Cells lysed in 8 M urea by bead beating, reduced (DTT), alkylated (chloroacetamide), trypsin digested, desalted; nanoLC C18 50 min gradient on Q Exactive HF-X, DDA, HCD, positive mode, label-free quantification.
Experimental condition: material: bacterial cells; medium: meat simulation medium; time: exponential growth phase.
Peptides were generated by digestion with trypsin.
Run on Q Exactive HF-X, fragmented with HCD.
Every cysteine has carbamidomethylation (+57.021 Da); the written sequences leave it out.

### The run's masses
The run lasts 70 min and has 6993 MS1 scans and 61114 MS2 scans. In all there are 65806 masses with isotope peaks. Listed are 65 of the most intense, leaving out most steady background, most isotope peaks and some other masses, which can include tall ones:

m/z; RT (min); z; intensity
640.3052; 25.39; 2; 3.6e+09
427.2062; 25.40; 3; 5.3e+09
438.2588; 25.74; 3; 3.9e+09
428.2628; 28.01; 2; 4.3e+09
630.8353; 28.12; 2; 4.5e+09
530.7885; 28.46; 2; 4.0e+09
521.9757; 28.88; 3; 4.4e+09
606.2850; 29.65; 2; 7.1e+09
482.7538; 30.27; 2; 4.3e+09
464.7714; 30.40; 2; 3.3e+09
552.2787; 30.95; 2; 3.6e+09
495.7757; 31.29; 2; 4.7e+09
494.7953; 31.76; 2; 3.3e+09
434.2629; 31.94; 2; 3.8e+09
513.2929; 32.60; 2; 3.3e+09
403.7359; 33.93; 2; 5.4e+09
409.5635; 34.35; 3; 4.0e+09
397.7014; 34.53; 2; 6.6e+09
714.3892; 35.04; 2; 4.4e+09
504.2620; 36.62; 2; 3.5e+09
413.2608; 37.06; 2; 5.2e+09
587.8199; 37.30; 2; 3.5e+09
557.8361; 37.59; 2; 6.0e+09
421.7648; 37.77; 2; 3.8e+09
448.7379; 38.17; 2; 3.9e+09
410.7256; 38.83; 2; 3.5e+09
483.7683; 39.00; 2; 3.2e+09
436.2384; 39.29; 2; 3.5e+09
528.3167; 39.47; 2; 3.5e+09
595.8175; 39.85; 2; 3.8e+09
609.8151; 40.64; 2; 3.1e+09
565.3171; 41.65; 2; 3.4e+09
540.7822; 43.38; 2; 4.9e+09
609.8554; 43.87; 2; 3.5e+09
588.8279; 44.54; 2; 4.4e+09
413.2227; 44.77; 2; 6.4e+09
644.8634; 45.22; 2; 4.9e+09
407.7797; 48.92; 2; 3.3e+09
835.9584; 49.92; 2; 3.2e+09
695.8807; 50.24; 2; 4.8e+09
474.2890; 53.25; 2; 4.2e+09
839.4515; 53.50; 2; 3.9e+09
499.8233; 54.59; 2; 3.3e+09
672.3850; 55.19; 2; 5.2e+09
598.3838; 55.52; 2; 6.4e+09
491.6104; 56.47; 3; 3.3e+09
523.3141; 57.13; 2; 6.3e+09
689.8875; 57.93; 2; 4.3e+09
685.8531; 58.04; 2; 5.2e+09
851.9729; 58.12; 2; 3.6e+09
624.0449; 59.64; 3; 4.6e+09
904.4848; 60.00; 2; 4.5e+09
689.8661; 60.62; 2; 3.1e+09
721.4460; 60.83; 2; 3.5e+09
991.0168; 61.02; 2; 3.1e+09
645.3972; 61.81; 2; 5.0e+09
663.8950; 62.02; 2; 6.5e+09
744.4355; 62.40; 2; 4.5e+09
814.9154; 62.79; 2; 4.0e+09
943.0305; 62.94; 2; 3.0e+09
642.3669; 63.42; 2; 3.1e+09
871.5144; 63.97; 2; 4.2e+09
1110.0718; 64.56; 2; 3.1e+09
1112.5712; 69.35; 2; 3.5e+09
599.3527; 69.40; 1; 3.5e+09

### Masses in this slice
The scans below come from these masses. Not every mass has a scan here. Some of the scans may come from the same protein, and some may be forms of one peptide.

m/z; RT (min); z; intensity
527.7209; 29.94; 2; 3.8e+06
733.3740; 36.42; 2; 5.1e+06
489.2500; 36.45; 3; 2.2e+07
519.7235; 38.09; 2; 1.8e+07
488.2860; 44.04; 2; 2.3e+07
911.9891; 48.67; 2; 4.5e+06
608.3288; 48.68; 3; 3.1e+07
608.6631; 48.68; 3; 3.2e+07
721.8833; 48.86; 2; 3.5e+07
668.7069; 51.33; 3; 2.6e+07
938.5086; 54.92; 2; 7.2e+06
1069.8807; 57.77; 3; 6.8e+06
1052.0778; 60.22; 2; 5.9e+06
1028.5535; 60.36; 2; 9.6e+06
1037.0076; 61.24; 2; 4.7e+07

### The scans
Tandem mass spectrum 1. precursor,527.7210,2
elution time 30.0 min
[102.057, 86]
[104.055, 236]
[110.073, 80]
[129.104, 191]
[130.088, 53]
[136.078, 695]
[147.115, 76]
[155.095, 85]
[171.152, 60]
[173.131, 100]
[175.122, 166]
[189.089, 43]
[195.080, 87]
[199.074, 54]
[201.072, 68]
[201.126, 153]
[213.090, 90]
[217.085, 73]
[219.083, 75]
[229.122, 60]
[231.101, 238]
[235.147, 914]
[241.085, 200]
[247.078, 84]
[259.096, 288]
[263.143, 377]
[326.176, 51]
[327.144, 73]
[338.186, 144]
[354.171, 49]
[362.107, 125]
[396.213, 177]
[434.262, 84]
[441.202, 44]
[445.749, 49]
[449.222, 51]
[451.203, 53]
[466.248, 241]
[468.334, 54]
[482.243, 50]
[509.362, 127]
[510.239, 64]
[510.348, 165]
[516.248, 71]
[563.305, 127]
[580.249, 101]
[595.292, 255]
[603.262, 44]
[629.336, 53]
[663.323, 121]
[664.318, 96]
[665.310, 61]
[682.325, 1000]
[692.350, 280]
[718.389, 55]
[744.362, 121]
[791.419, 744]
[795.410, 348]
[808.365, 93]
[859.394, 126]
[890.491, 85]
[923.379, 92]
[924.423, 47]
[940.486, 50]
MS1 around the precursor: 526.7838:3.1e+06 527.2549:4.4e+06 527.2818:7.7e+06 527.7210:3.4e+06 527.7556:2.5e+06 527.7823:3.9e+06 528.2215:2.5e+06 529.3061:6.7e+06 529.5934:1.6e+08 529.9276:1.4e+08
Proposed peptide: MDDLEEM[Oxidation]R
Confidence in the match: high
From: Threonine synthase (CKN69_07980, A0A7Z8G589)
Interpreted peaks: {"imm E": 102.057, "imm M": 104.055, "y1": 175.122, "a2": 219.083, "b2": 247.078, "b3": 362.107, "y3": 451.203, "y4-64": 516.248, "y4": 580.249, "y5-64": 629.336, "y6-64": 744.362, "y6": 808.365, "y7-64": 859.394}
Apparently also in the isolation window: EEISEQYR/2 at m/z 527.25, with b2 259.096, y2 338.186, y3 466.248, y4 595.292, y5 682.325, y6 795.410

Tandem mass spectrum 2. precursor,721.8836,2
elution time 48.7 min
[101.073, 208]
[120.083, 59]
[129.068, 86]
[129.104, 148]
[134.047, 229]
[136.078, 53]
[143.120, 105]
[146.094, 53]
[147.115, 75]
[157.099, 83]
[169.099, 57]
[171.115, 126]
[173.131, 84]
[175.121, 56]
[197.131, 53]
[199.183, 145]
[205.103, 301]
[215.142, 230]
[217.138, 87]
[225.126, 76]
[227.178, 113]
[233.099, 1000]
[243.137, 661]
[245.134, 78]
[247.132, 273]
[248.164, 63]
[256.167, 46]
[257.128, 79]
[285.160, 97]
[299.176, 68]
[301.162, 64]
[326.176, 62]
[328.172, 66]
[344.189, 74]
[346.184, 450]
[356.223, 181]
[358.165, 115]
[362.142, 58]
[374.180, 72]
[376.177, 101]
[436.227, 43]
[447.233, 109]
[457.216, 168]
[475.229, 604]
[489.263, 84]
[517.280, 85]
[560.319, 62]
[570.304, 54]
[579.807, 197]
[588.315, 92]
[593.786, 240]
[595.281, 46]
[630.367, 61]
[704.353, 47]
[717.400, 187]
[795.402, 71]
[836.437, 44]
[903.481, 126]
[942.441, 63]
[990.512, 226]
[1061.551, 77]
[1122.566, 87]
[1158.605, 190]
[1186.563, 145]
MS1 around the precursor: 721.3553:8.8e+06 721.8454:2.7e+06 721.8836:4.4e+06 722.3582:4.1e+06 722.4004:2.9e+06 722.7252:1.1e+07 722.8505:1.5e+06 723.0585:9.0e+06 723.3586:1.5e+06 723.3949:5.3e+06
Proposed peptide: IGNPASWSLAEAAR
Confidence in the match: very high
From: Threonine synthase (CKN69_07980, A0A7Z8G589)
Interpreted peaks: {"a2": 143.120, "b2": 171.115, "y1": 175.121, "b3": 285.160, "b5-17": 436.227, "y5": 517.280, "y11^2": 579.807, "y6": 630.367, "y7": 717.400, "y8": 903.481, "y9": 990.512, "y10": 1061.551, "y11": 1158.605}

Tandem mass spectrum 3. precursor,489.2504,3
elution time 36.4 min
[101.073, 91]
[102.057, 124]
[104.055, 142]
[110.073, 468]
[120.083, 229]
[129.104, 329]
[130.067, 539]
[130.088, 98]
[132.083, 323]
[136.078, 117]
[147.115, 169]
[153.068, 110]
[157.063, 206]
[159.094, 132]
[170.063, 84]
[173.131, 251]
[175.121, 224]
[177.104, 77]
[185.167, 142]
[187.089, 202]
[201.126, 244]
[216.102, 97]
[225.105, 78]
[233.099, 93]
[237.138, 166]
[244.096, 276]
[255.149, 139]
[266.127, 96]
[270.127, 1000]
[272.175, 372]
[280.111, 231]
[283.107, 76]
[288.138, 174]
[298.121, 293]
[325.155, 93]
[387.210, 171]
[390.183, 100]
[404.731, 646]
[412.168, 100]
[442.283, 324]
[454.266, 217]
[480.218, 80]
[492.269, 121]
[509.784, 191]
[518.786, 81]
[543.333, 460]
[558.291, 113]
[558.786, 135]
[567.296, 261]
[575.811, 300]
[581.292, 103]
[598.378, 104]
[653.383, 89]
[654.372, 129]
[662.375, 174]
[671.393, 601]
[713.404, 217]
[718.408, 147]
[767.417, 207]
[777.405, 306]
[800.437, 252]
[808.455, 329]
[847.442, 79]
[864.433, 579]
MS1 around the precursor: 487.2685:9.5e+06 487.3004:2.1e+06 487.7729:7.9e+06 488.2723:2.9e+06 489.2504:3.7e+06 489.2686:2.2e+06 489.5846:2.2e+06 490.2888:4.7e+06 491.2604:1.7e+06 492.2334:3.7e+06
Proposed peptide: EWNEVHQTGLPR
Confidence in the match: very high
From: Threonine synthase (CKN69_07980, A0A7Z8G589)
Interpreted peaks: {"imm Q": 101.073, "a1": 102.057, "imm H": 110.073, "imm W": 159.094, "y1": 175.121, "y2-17": 255.149, "y2": 272.175, "a2": 288.138, "b2-18": 298.121, "y7^2": 404.731, "b3-18": 412.168, "y4": 442.283, "y8^2": 454.266, "y9-18^2": 509.784, "y9^2": 518.786, "y5": 543.333, "y10-17^2": 567.296, "y10^2": 575.811, "y6-18": 653.383, "y6-17": 654.372, "y6": 671.393, "y7": 808.455}

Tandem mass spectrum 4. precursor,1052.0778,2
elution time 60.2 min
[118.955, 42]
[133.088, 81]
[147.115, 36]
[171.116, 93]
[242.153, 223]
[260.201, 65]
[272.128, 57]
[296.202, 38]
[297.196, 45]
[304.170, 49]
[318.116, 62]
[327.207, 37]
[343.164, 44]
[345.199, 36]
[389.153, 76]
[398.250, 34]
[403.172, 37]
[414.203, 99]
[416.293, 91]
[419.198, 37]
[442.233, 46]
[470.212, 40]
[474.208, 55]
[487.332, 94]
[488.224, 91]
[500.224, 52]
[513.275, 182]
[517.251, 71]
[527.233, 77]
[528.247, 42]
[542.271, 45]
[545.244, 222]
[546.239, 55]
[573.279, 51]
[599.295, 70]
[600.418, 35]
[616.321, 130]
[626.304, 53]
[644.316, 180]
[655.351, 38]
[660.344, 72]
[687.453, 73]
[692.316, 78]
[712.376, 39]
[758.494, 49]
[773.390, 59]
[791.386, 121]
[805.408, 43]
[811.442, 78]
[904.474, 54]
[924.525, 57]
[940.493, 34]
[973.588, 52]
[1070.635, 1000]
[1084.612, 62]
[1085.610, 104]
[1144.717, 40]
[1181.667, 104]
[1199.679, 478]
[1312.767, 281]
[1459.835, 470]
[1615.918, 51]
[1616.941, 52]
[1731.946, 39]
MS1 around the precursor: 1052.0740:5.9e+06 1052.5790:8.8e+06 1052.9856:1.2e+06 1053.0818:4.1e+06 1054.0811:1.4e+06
Proposed peptide: VAAMDGVFIEPGSAASLAGVIK
Confidence in the match: very high
From: Threonine synthase (CKN69_07980, A0A7Z8G589)
Interpreted peaks: {"y1": 147.115, "b2": 171.116, "b3": 242.153, "y2": 260.201, "int DGV": 272.128, "int GVF": 304.170, "int AMD": 318.116, "int AAMD": 389.153, "int MDGV": 403.172, "y4": 416.293, "int DGVF": 419.198, "b5-18": 470.212, "y5": 487.332, "b5": 488.224, "a6": 517.251, "b6-18": 527.233, "b6": 545.244, "y6": 600.418, "a7": 616.321, "b7-18": 626.304, "b7": 644.316, "y7": 687.453, "y8": 758.494, "b8": 791.386, "b9": 904.474, "y11": 973.588, "y12": 1070.635, "y13-18": 1181.667, "y13": 1199.679, "y14": 1312.767, "y15": 1459.835, "y17": 1615.918}

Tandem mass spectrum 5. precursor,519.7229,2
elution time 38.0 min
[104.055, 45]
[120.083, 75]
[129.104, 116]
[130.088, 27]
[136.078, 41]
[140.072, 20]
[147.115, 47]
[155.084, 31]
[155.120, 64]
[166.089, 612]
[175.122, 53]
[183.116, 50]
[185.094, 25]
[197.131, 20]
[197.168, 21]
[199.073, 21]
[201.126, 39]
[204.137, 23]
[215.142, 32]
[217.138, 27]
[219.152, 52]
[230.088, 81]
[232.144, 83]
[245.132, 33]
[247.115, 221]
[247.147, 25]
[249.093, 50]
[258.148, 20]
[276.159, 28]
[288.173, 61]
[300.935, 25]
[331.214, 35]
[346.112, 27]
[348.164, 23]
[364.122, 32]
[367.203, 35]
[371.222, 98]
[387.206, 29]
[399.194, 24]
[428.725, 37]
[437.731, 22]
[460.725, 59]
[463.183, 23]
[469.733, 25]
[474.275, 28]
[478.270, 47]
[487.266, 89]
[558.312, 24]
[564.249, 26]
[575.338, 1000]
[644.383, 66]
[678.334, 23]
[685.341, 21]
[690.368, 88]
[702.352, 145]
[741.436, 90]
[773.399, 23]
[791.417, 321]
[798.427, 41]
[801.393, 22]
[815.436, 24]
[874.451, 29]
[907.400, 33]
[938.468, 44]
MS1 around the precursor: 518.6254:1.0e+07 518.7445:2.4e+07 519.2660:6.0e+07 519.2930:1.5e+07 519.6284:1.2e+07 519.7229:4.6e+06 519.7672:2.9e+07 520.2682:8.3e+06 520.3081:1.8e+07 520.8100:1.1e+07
Proposed peptide: MDDLEEMR
Confidence in the match: high
From: Threonine synthase (CKN69_07980, A0A7Z8G589)
Interpreted peaks: {"imm M": 104.055, "y1": 175.122, "y4": 564.249, "y7": 907.400}

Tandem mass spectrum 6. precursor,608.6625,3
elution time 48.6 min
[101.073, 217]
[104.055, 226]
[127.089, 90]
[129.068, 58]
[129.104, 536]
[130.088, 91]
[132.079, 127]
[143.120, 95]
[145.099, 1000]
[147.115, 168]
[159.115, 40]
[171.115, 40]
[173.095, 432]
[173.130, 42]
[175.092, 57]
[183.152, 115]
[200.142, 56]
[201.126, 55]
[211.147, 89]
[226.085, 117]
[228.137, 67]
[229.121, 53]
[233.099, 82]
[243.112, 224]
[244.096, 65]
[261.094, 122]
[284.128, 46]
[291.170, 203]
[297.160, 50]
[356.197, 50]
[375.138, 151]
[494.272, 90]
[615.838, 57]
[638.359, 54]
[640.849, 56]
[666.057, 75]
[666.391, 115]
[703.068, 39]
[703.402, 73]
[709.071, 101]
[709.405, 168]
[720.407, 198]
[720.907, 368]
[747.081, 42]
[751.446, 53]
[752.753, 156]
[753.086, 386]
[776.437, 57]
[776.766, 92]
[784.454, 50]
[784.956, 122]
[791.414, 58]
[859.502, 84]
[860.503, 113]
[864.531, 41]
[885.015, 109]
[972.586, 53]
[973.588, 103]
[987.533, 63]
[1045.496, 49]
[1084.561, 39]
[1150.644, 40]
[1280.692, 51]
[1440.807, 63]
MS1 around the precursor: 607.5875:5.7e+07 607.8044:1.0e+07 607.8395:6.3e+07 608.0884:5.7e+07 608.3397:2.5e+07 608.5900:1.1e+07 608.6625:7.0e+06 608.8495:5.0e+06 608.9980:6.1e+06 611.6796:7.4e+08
Proposed peptide: GAIDSVTDAEIIEAYKK at M+1
Confidence in the match: high
From: Threonine synthase (CKN69_07980, A0A7Z8G589)
Interpreted peaks: {"a2": 101.073, "b2": 129.068, "y1-18": 129.104, "y1-17": 130.088, "y1": 147.115, "y5": 638.359, "y11^2": 640.849, "y6": 751.446, "y14^2": 791.414, "y7": 864.531, "y11": 1280.692}

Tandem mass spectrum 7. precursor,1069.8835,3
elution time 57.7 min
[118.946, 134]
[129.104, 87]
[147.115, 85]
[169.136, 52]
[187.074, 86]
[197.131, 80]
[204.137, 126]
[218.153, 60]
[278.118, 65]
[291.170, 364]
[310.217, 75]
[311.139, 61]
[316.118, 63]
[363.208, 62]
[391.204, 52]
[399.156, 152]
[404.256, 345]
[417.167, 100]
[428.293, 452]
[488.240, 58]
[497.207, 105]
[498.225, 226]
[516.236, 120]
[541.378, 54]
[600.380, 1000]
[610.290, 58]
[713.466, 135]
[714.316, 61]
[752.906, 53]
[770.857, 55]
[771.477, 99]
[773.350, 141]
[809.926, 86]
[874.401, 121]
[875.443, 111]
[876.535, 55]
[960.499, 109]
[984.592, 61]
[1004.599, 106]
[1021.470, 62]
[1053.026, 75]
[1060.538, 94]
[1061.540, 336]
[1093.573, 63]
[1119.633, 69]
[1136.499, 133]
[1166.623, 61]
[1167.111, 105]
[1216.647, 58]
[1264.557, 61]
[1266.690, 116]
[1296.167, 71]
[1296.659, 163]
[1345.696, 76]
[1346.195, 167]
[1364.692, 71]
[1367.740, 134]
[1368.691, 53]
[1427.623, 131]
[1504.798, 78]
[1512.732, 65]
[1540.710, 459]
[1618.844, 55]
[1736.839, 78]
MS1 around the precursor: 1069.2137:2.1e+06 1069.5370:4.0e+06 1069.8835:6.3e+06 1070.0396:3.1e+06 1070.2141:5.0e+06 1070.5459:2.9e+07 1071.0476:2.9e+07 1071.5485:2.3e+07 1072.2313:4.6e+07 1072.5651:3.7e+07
Proposed peptide: ADETVVCVFTGN[Deamidated]GLKDPDTAMNVTEIPIAK at M+1
Confidence in the match: high
From: Threonine synthase (CKN69_07980, A0A7Z8G589)
Interpreted peaks: {"y1-18": 129.104, "y1": 147.115, "b2": 187.074, "y2": 218.153, "b3": 316.118, "b4-18": 399.156, "b4": 417.167, "y4": 428.293, "a5": 488.240, "b5-18": 498.225, "b5": 516.236, "y5": 541.378, "y7": 771.477, "b8": 874.401, "y9": 984.592, "b9": 1021.470, "y21^2": 1093.573, "y22^2": 1167.111, "y23^2": 1216.647, "y24^2": 1296.659, "y25^2": 1346.195}

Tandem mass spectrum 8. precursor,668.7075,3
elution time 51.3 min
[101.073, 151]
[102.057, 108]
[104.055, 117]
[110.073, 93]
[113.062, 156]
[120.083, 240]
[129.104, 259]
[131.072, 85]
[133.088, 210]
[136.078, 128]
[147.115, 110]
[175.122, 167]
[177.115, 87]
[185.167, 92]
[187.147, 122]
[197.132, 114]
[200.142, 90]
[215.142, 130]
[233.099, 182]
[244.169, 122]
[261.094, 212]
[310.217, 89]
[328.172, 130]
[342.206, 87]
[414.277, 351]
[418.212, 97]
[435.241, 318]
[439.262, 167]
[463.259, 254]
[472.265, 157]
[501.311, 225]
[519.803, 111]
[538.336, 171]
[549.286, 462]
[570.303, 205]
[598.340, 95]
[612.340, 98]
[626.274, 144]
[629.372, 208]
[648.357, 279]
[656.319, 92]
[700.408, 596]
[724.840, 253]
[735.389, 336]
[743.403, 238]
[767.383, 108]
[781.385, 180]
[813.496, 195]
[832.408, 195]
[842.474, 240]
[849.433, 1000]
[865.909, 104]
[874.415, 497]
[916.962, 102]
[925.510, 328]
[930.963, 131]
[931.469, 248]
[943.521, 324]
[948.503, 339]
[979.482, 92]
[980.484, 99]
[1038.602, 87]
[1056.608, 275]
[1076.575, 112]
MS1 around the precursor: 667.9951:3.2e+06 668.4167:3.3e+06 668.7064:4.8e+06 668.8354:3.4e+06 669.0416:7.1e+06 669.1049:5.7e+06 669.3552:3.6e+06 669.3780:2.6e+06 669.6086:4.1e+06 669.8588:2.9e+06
Proposed peptide: KLAETEAVTLVNSVNPYR
Confidence in the match: very high
From: Threonine synthase (CKN69_07980, A0A7Z8G589)
Interpreted peaks: {"imm E": 102.057, "imm Y": 136.078, "y1": 175.122, "int TL-28": 187.147, "int TL-18": 197.132, "int TL": 215.142, "b6-17^2": 328.172, "y3-17": 418.212, "y3": 435.241, "b9-18^2": 463.259, "b9^2": 472.265, "b10-18^2": 519.803, "y4": 549.286, "y5": 648.357, "y6": 735.389, "b7": 743.403, "y7-17": 832.408, "b8": 842.474, "y7": 849.433, "b9-18": 925.510, "y8-17": 931.469, "b9": 943.521, "y8": 948.503, "b10-18": 1038.602, "b10": 1056.608}

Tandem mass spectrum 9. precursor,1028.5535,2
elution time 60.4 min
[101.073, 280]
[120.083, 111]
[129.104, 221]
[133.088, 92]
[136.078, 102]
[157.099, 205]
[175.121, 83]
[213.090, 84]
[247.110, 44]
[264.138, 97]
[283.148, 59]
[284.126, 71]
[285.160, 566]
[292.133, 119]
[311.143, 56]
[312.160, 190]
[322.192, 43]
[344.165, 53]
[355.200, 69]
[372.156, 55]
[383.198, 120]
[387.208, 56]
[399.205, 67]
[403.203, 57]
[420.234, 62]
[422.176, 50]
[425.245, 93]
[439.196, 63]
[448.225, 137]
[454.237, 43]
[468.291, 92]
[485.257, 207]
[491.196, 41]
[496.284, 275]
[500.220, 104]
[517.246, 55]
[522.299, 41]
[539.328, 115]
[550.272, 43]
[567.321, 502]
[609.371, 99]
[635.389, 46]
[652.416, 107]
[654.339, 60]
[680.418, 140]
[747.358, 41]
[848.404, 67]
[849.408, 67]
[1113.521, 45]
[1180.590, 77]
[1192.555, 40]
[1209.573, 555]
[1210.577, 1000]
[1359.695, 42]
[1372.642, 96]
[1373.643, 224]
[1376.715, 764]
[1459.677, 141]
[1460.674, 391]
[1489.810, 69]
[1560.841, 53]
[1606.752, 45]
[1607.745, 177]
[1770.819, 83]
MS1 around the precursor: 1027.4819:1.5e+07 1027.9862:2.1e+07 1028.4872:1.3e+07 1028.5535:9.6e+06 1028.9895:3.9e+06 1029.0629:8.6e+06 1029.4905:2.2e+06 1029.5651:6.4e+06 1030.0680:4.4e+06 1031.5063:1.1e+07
Proposed peptide: APDVLAIPVGNAGNISAYWK
Confidence in the match: high
From: Threonine synthase (CKN69_07980, A0A7Z8G589)
Interpreted peaks: {"y1-18": 129.104, "imm Y": 136.078, "b3": 284.126, "int GNI": 285.160, "int PDV": 312.160, "a4": 355.200, "b4": 383.198, "int PDVL": 425.245, "a5": 468.291, "b5": 496.284, "a6": 539.328, "y4-17": 550.272, "b6": 567.321, "int PDVLAI": 609.371, "y5": 654.339, "y11": 1180.590, "y13-17": 1359.695, "y13": 1376.715, "b16": 1489.810}

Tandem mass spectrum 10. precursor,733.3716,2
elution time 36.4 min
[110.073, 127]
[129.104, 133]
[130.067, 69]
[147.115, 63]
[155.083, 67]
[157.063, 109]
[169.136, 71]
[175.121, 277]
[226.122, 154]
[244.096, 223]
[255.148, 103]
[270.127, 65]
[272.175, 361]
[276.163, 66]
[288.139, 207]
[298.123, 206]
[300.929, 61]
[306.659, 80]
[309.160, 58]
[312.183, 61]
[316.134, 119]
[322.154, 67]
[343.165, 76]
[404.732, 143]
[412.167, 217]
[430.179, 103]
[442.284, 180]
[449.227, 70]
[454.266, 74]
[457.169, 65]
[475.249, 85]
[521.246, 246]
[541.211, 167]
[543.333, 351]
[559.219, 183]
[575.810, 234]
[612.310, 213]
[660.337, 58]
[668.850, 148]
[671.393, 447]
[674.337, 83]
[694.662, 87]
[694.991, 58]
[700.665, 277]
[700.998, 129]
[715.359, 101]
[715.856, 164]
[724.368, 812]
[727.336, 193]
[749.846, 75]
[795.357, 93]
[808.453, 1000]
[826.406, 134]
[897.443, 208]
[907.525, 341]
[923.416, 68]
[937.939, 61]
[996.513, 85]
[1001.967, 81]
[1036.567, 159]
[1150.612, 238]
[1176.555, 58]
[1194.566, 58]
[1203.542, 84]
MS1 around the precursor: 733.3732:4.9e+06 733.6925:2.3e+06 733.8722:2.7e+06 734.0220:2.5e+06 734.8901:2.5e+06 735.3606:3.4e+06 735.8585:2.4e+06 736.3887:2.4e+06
The same neutral mass as scan 3, in a different charge state and at about the same time. Recurring here: that scan's y2, y4, y5, y6, y7, y7^2, y8^2 and y10^2.
Proposed peptide: EWNEVHQTGLPR
Confidence in the match: very high
From: Threonine synthase (CKN69_07980, A0A7Z8G589)
Interpreted peaks: {"imm H": 110.073, "y1": 175.121, "int NE": 244.096, "y2-17": 255.148, "y2": 272.175, "a2": 288.139, "b2-18": 298.123, "b2": 316.134, "int NEV": 343.165, "y7^2": 404.732, "b3-18": 412.167, "b3": 430.179, "y4": 442.284, "y8^2": 454.266, "b4-18": 541.211, "y5": 543.333, "b4": 559.219, "y10^2": 575.810, "y11-17^2": 660.337, "y11^2": 668.850, "y6": 671.393, "p-18^2": 724.368, "b6": 795.357, "y7": 808.453, "y8": 907.525, "b7": 923.416, "y9": 1036.567, "y10": 1150.612, "b10-18": 1176.555, "b10": 1194.566}
Apparently also in the isolation window: VPGATFQDTNGDVAVDHYHR/3 at m/z 733.69, with y2 312.183, y3 475.249, y4 612.310, y5 727.336, y6 826.406, y7 897.443, y8 996.513, b12 1203.542

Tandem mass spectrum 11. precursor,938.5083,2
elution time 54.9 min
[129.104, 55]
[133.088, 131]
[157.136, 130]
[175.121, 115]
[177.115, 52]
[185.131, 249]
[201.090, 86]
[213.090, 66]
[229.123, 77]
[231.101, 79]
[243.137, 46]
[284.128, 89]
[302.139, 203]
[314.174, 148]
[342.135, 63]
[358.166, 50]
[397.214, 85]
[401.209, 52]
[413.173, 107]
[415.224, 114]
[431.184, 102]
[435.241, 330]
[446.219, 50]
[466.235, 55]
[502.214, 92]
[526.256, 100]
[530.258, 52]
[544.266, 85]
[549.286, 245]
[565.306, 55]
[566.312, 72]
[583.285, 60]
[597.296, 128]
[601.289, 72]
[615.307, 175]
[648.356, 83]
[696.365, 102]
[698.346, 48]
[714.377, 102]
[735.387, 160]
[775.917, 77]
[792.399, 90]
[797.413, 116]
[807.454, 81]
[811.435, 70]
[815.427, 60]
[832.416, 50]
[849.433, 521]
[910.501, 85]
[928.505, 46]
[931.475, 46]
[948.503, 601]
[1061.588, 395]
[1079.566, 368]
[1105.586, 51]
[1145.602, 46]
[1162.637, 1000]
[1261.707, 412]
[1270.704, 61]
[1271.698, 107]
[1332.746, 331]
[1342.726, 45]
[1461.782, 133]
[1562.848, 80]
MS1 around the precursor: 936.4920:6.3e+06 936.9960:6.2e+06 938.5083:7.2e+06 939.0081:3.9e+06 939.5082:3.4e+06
Compared with scan 8, this peptide measures about 128.10 Da lighter. Recurring here: scan 8's y1, y3, y4, y5, y6, y7 and y8. Shifted by that mass: that scan's b7 to 615.307 (b6 here), b8 to 714.377 (b7 here), b9 to 815.427 (b8 here), b10 to 928.505 (b9 here).
Proposed peptide: LAETEAVTLVNSVNPYR
Confidence in the match: very high
From: Threonine synthase (CKN69_07980, A0A7Z8G589)
Interpreted peaks: {"a2": 157.136, "y1": 175.121, "b2": 185.131, "int AE": 201.090, "int ET-18": 213.090, "int ET": 231.101, "int AET-18": 284.128, "int AET": 302.139, "b3": 314.174, "b4-18": 397.214, "int TEAV": 401.209, "b4": 415.224, "int AETE": 431.184, "y3": 435.241, "b5-18": 526.256, "b5": 544.266, "y4": 549.286, "b6-18": 597.296, "b6": 615.307, "y5": 648.356, "b7-18": 696.365, "b7": 714.377, "y6": 735.387, "b8-18": 797.413, "b8": 815.427, "y7": 849.433, "b9-18": 910.501, "b9": 928.505, "y8-17": 931.475, "y8": 948.503, "y9": 1061.588, "y10-17": 1145.602, "y10": 1162.637, "y11": 1261.707, "y12": 1332.746, "y13": 1461.782, "y14": 1562.848}

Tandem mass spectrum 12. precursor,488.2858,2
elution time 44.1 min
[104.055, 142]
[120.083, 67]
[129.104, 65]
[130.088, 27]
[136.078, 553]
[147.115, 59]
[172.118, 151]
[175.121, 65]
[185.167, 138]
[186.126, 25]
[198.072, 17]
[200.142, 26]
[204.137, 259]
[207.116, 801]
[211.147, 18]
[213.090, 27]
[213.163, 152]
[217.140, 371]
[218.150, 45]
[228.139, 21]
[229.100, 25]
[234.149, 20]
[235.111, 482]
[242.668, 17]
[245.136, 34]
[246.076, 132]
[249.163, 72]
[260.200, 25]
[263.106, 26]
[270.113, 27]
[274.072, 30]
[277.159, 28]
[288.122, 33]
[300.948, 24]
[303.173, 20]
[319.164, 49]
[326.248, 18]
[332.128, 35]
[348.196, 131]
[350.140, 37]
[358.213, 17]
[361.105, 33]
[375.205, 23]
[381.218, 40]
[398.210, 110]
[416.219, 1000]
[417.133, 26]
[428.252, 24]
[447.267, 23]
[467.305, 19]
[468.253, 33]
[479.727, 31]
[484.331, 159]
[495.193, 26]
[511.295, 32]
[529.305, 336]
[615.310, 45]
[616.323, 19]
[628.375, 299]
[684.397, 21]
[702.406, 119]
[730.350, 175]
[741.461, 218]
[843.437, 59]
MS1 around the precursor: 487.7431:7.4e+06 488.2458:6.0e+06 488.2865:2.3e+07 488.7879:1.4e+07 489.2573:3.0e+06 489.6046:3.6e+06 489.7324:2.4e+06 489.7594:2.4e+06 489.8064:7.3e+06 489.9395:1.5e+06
Proposed peptide: AYIVIPDGK
Confidence in the match: very high
From: Threonine synthase (CKN69_07980, A0A7Z8G589)
Interpreted peaks: {"y1-18": 129.104, "y1-17": 130.088, "imm Y": 136.078, "y1": 147.115, "int IV-28": 185.167, "y2-18": 186.126, "y2": 204.137, "a2": 207.116, "int IP": 211.147, "int PD": 213.090, "int IV": 213.163, "b2": 235.111, "int YI-28": 249.163, "int PDG": 270.113, "int YI": 277.159, "y3": 319.164, "int IVI": 326.248, "b3": 348.196, "y4-18": 398.210, "y4": 416.219, "b4": 447.267, "y5-18": 511.295, "y5": 529.305, "y6": 628.375, "y7": 741.461}
Apparently also in the isolation window: MIDFSYAK/2 at m/z 487.74, with b2 245.136, y3 381.218, y4 468.253, y6 730.350, y7 843.437

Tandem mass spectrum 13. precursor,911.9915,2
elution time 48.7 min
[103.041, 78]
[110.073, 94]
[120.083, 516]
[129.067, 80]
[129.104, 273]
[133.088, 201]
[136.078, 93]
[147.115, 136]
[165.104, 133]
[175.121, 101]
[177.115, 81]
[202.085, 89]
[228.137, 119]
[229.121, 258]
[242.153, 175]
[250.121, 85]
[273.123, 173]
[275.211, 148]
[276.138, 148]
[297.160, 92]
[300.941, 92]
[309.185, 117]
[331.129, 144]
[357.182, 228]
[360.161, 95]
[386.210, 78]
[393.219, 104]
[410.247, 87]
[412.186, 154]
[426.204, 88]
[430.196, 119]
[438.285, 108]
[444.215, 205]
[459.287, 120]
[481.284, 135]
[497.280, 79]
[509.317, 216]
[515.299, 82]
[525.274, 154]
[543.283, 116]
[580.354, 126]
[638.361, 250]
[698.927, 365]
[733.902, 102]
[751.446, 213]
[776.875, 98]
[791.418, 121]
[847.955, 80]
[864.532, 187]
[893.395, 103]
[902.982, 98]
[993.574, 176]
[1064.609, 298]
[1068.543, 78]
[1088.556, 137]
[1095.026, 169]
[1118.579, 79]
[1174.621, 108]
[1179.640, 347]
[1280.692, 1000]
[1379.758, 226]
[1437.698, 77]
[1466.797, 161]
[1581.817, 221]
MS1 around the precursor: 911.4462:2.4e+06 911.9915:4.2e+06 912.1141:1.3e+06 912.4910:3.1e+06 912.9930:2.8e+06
Proposed peptide: GAIDSVTDAEIIEAYKK
Confidence in the match: very high
From: Threonine synthase (CKN69_07980, A0A7Z8G589)
Interpreted peaks: {"b2": 129.067, "y1-18": 129.104, "imm Y": 136.078, "y1": 147.115, "int ID": 229.121, "b3": 242.153, "y2": 275.211, "b4": 357.182, "b5-18": 426.204, "b5": 444.215, "y4": 509.317, "b6-18": 525.274, "b6": 543.283, "y5": 638.361, "y13^2": 733.902, "y6": 751.446, "y14^2": 791.418, "y15^2": 847.955, "y7": 864.532, "p-18^2": 902.982, "y8": 993.574, "y9": 1064.609, "y10": 1179.640, "y11": 1280.692, "y12": 1379.758, "y13": 1466.797, "y14": 1581.817}

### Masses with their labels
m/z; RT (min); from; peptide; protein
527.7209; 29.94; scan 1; MDDLEEM[Oxidation]R; Threonine synthase (A0A7Z8G589)
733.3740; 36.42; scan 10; EWNEVHQTGLPR; Threonine synthase (A0A7Z8G589)
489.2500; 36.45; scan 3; EWNEVHQTGLPR; Threonine synthase (A0A7Z8G589)
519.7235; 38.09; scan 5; MDDLEEMR; Threonine synthase (A0A7Z8G589)
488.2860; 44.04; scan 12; AYIVIPDGK; Threonine synthase (A0A7Z8G589)
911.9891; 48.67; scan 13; GAIDSVTDAEIIEAYKK; Threonine synthase (A0A7Z8G589)
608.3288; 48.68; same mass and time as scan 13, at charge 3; GAIDSVTDAEIIEAYKK; Threonine synthase (A0A7Z8G589)
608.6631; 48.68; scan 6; GAIDSVTDAEIIEAYKK at M+1; Threonine synthase (A0A7Z8G589)
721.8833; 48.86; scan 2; IGNPASWSLAEAAR; Threonine synthase (A0A7Z8G589)
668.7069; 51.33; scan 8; KLAETEAVTLVNSVNPYR; Threonine synthase (A0A7Z8G589)
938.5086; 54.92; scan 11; LAETEAVTLVNSVNPYR; Threonine synthase (A0A7Z8G589)
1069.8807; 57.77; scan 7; ADETVVCVFTGN[Deamidated]GLKDPDTAMNVTEIPIAK at M+1; Threonine synthase (A0A7Z8G589)
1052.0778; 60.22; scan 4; VAAMDGVFIEPGSAASLAGVIK; Threonine synthase (A0A7Z8G589)
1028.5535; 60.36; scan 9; APDVLAIPVGNAGNISAYWK; Threonine synthase (A0A7Z8G589)
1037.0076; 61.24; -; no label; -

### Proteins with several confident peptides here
- Scans 1, 2, 3, 4, 5, 6, 7, 8, 9, 10, 11, 12 and 13: 10 peptides of Threonine synthase (CKN69_07980, A0A7Z8G589). These scans cover residues 101-109, 141-158, 176-195, 199-210, 240-253, 258-296 and 305-342 of its 352 residues.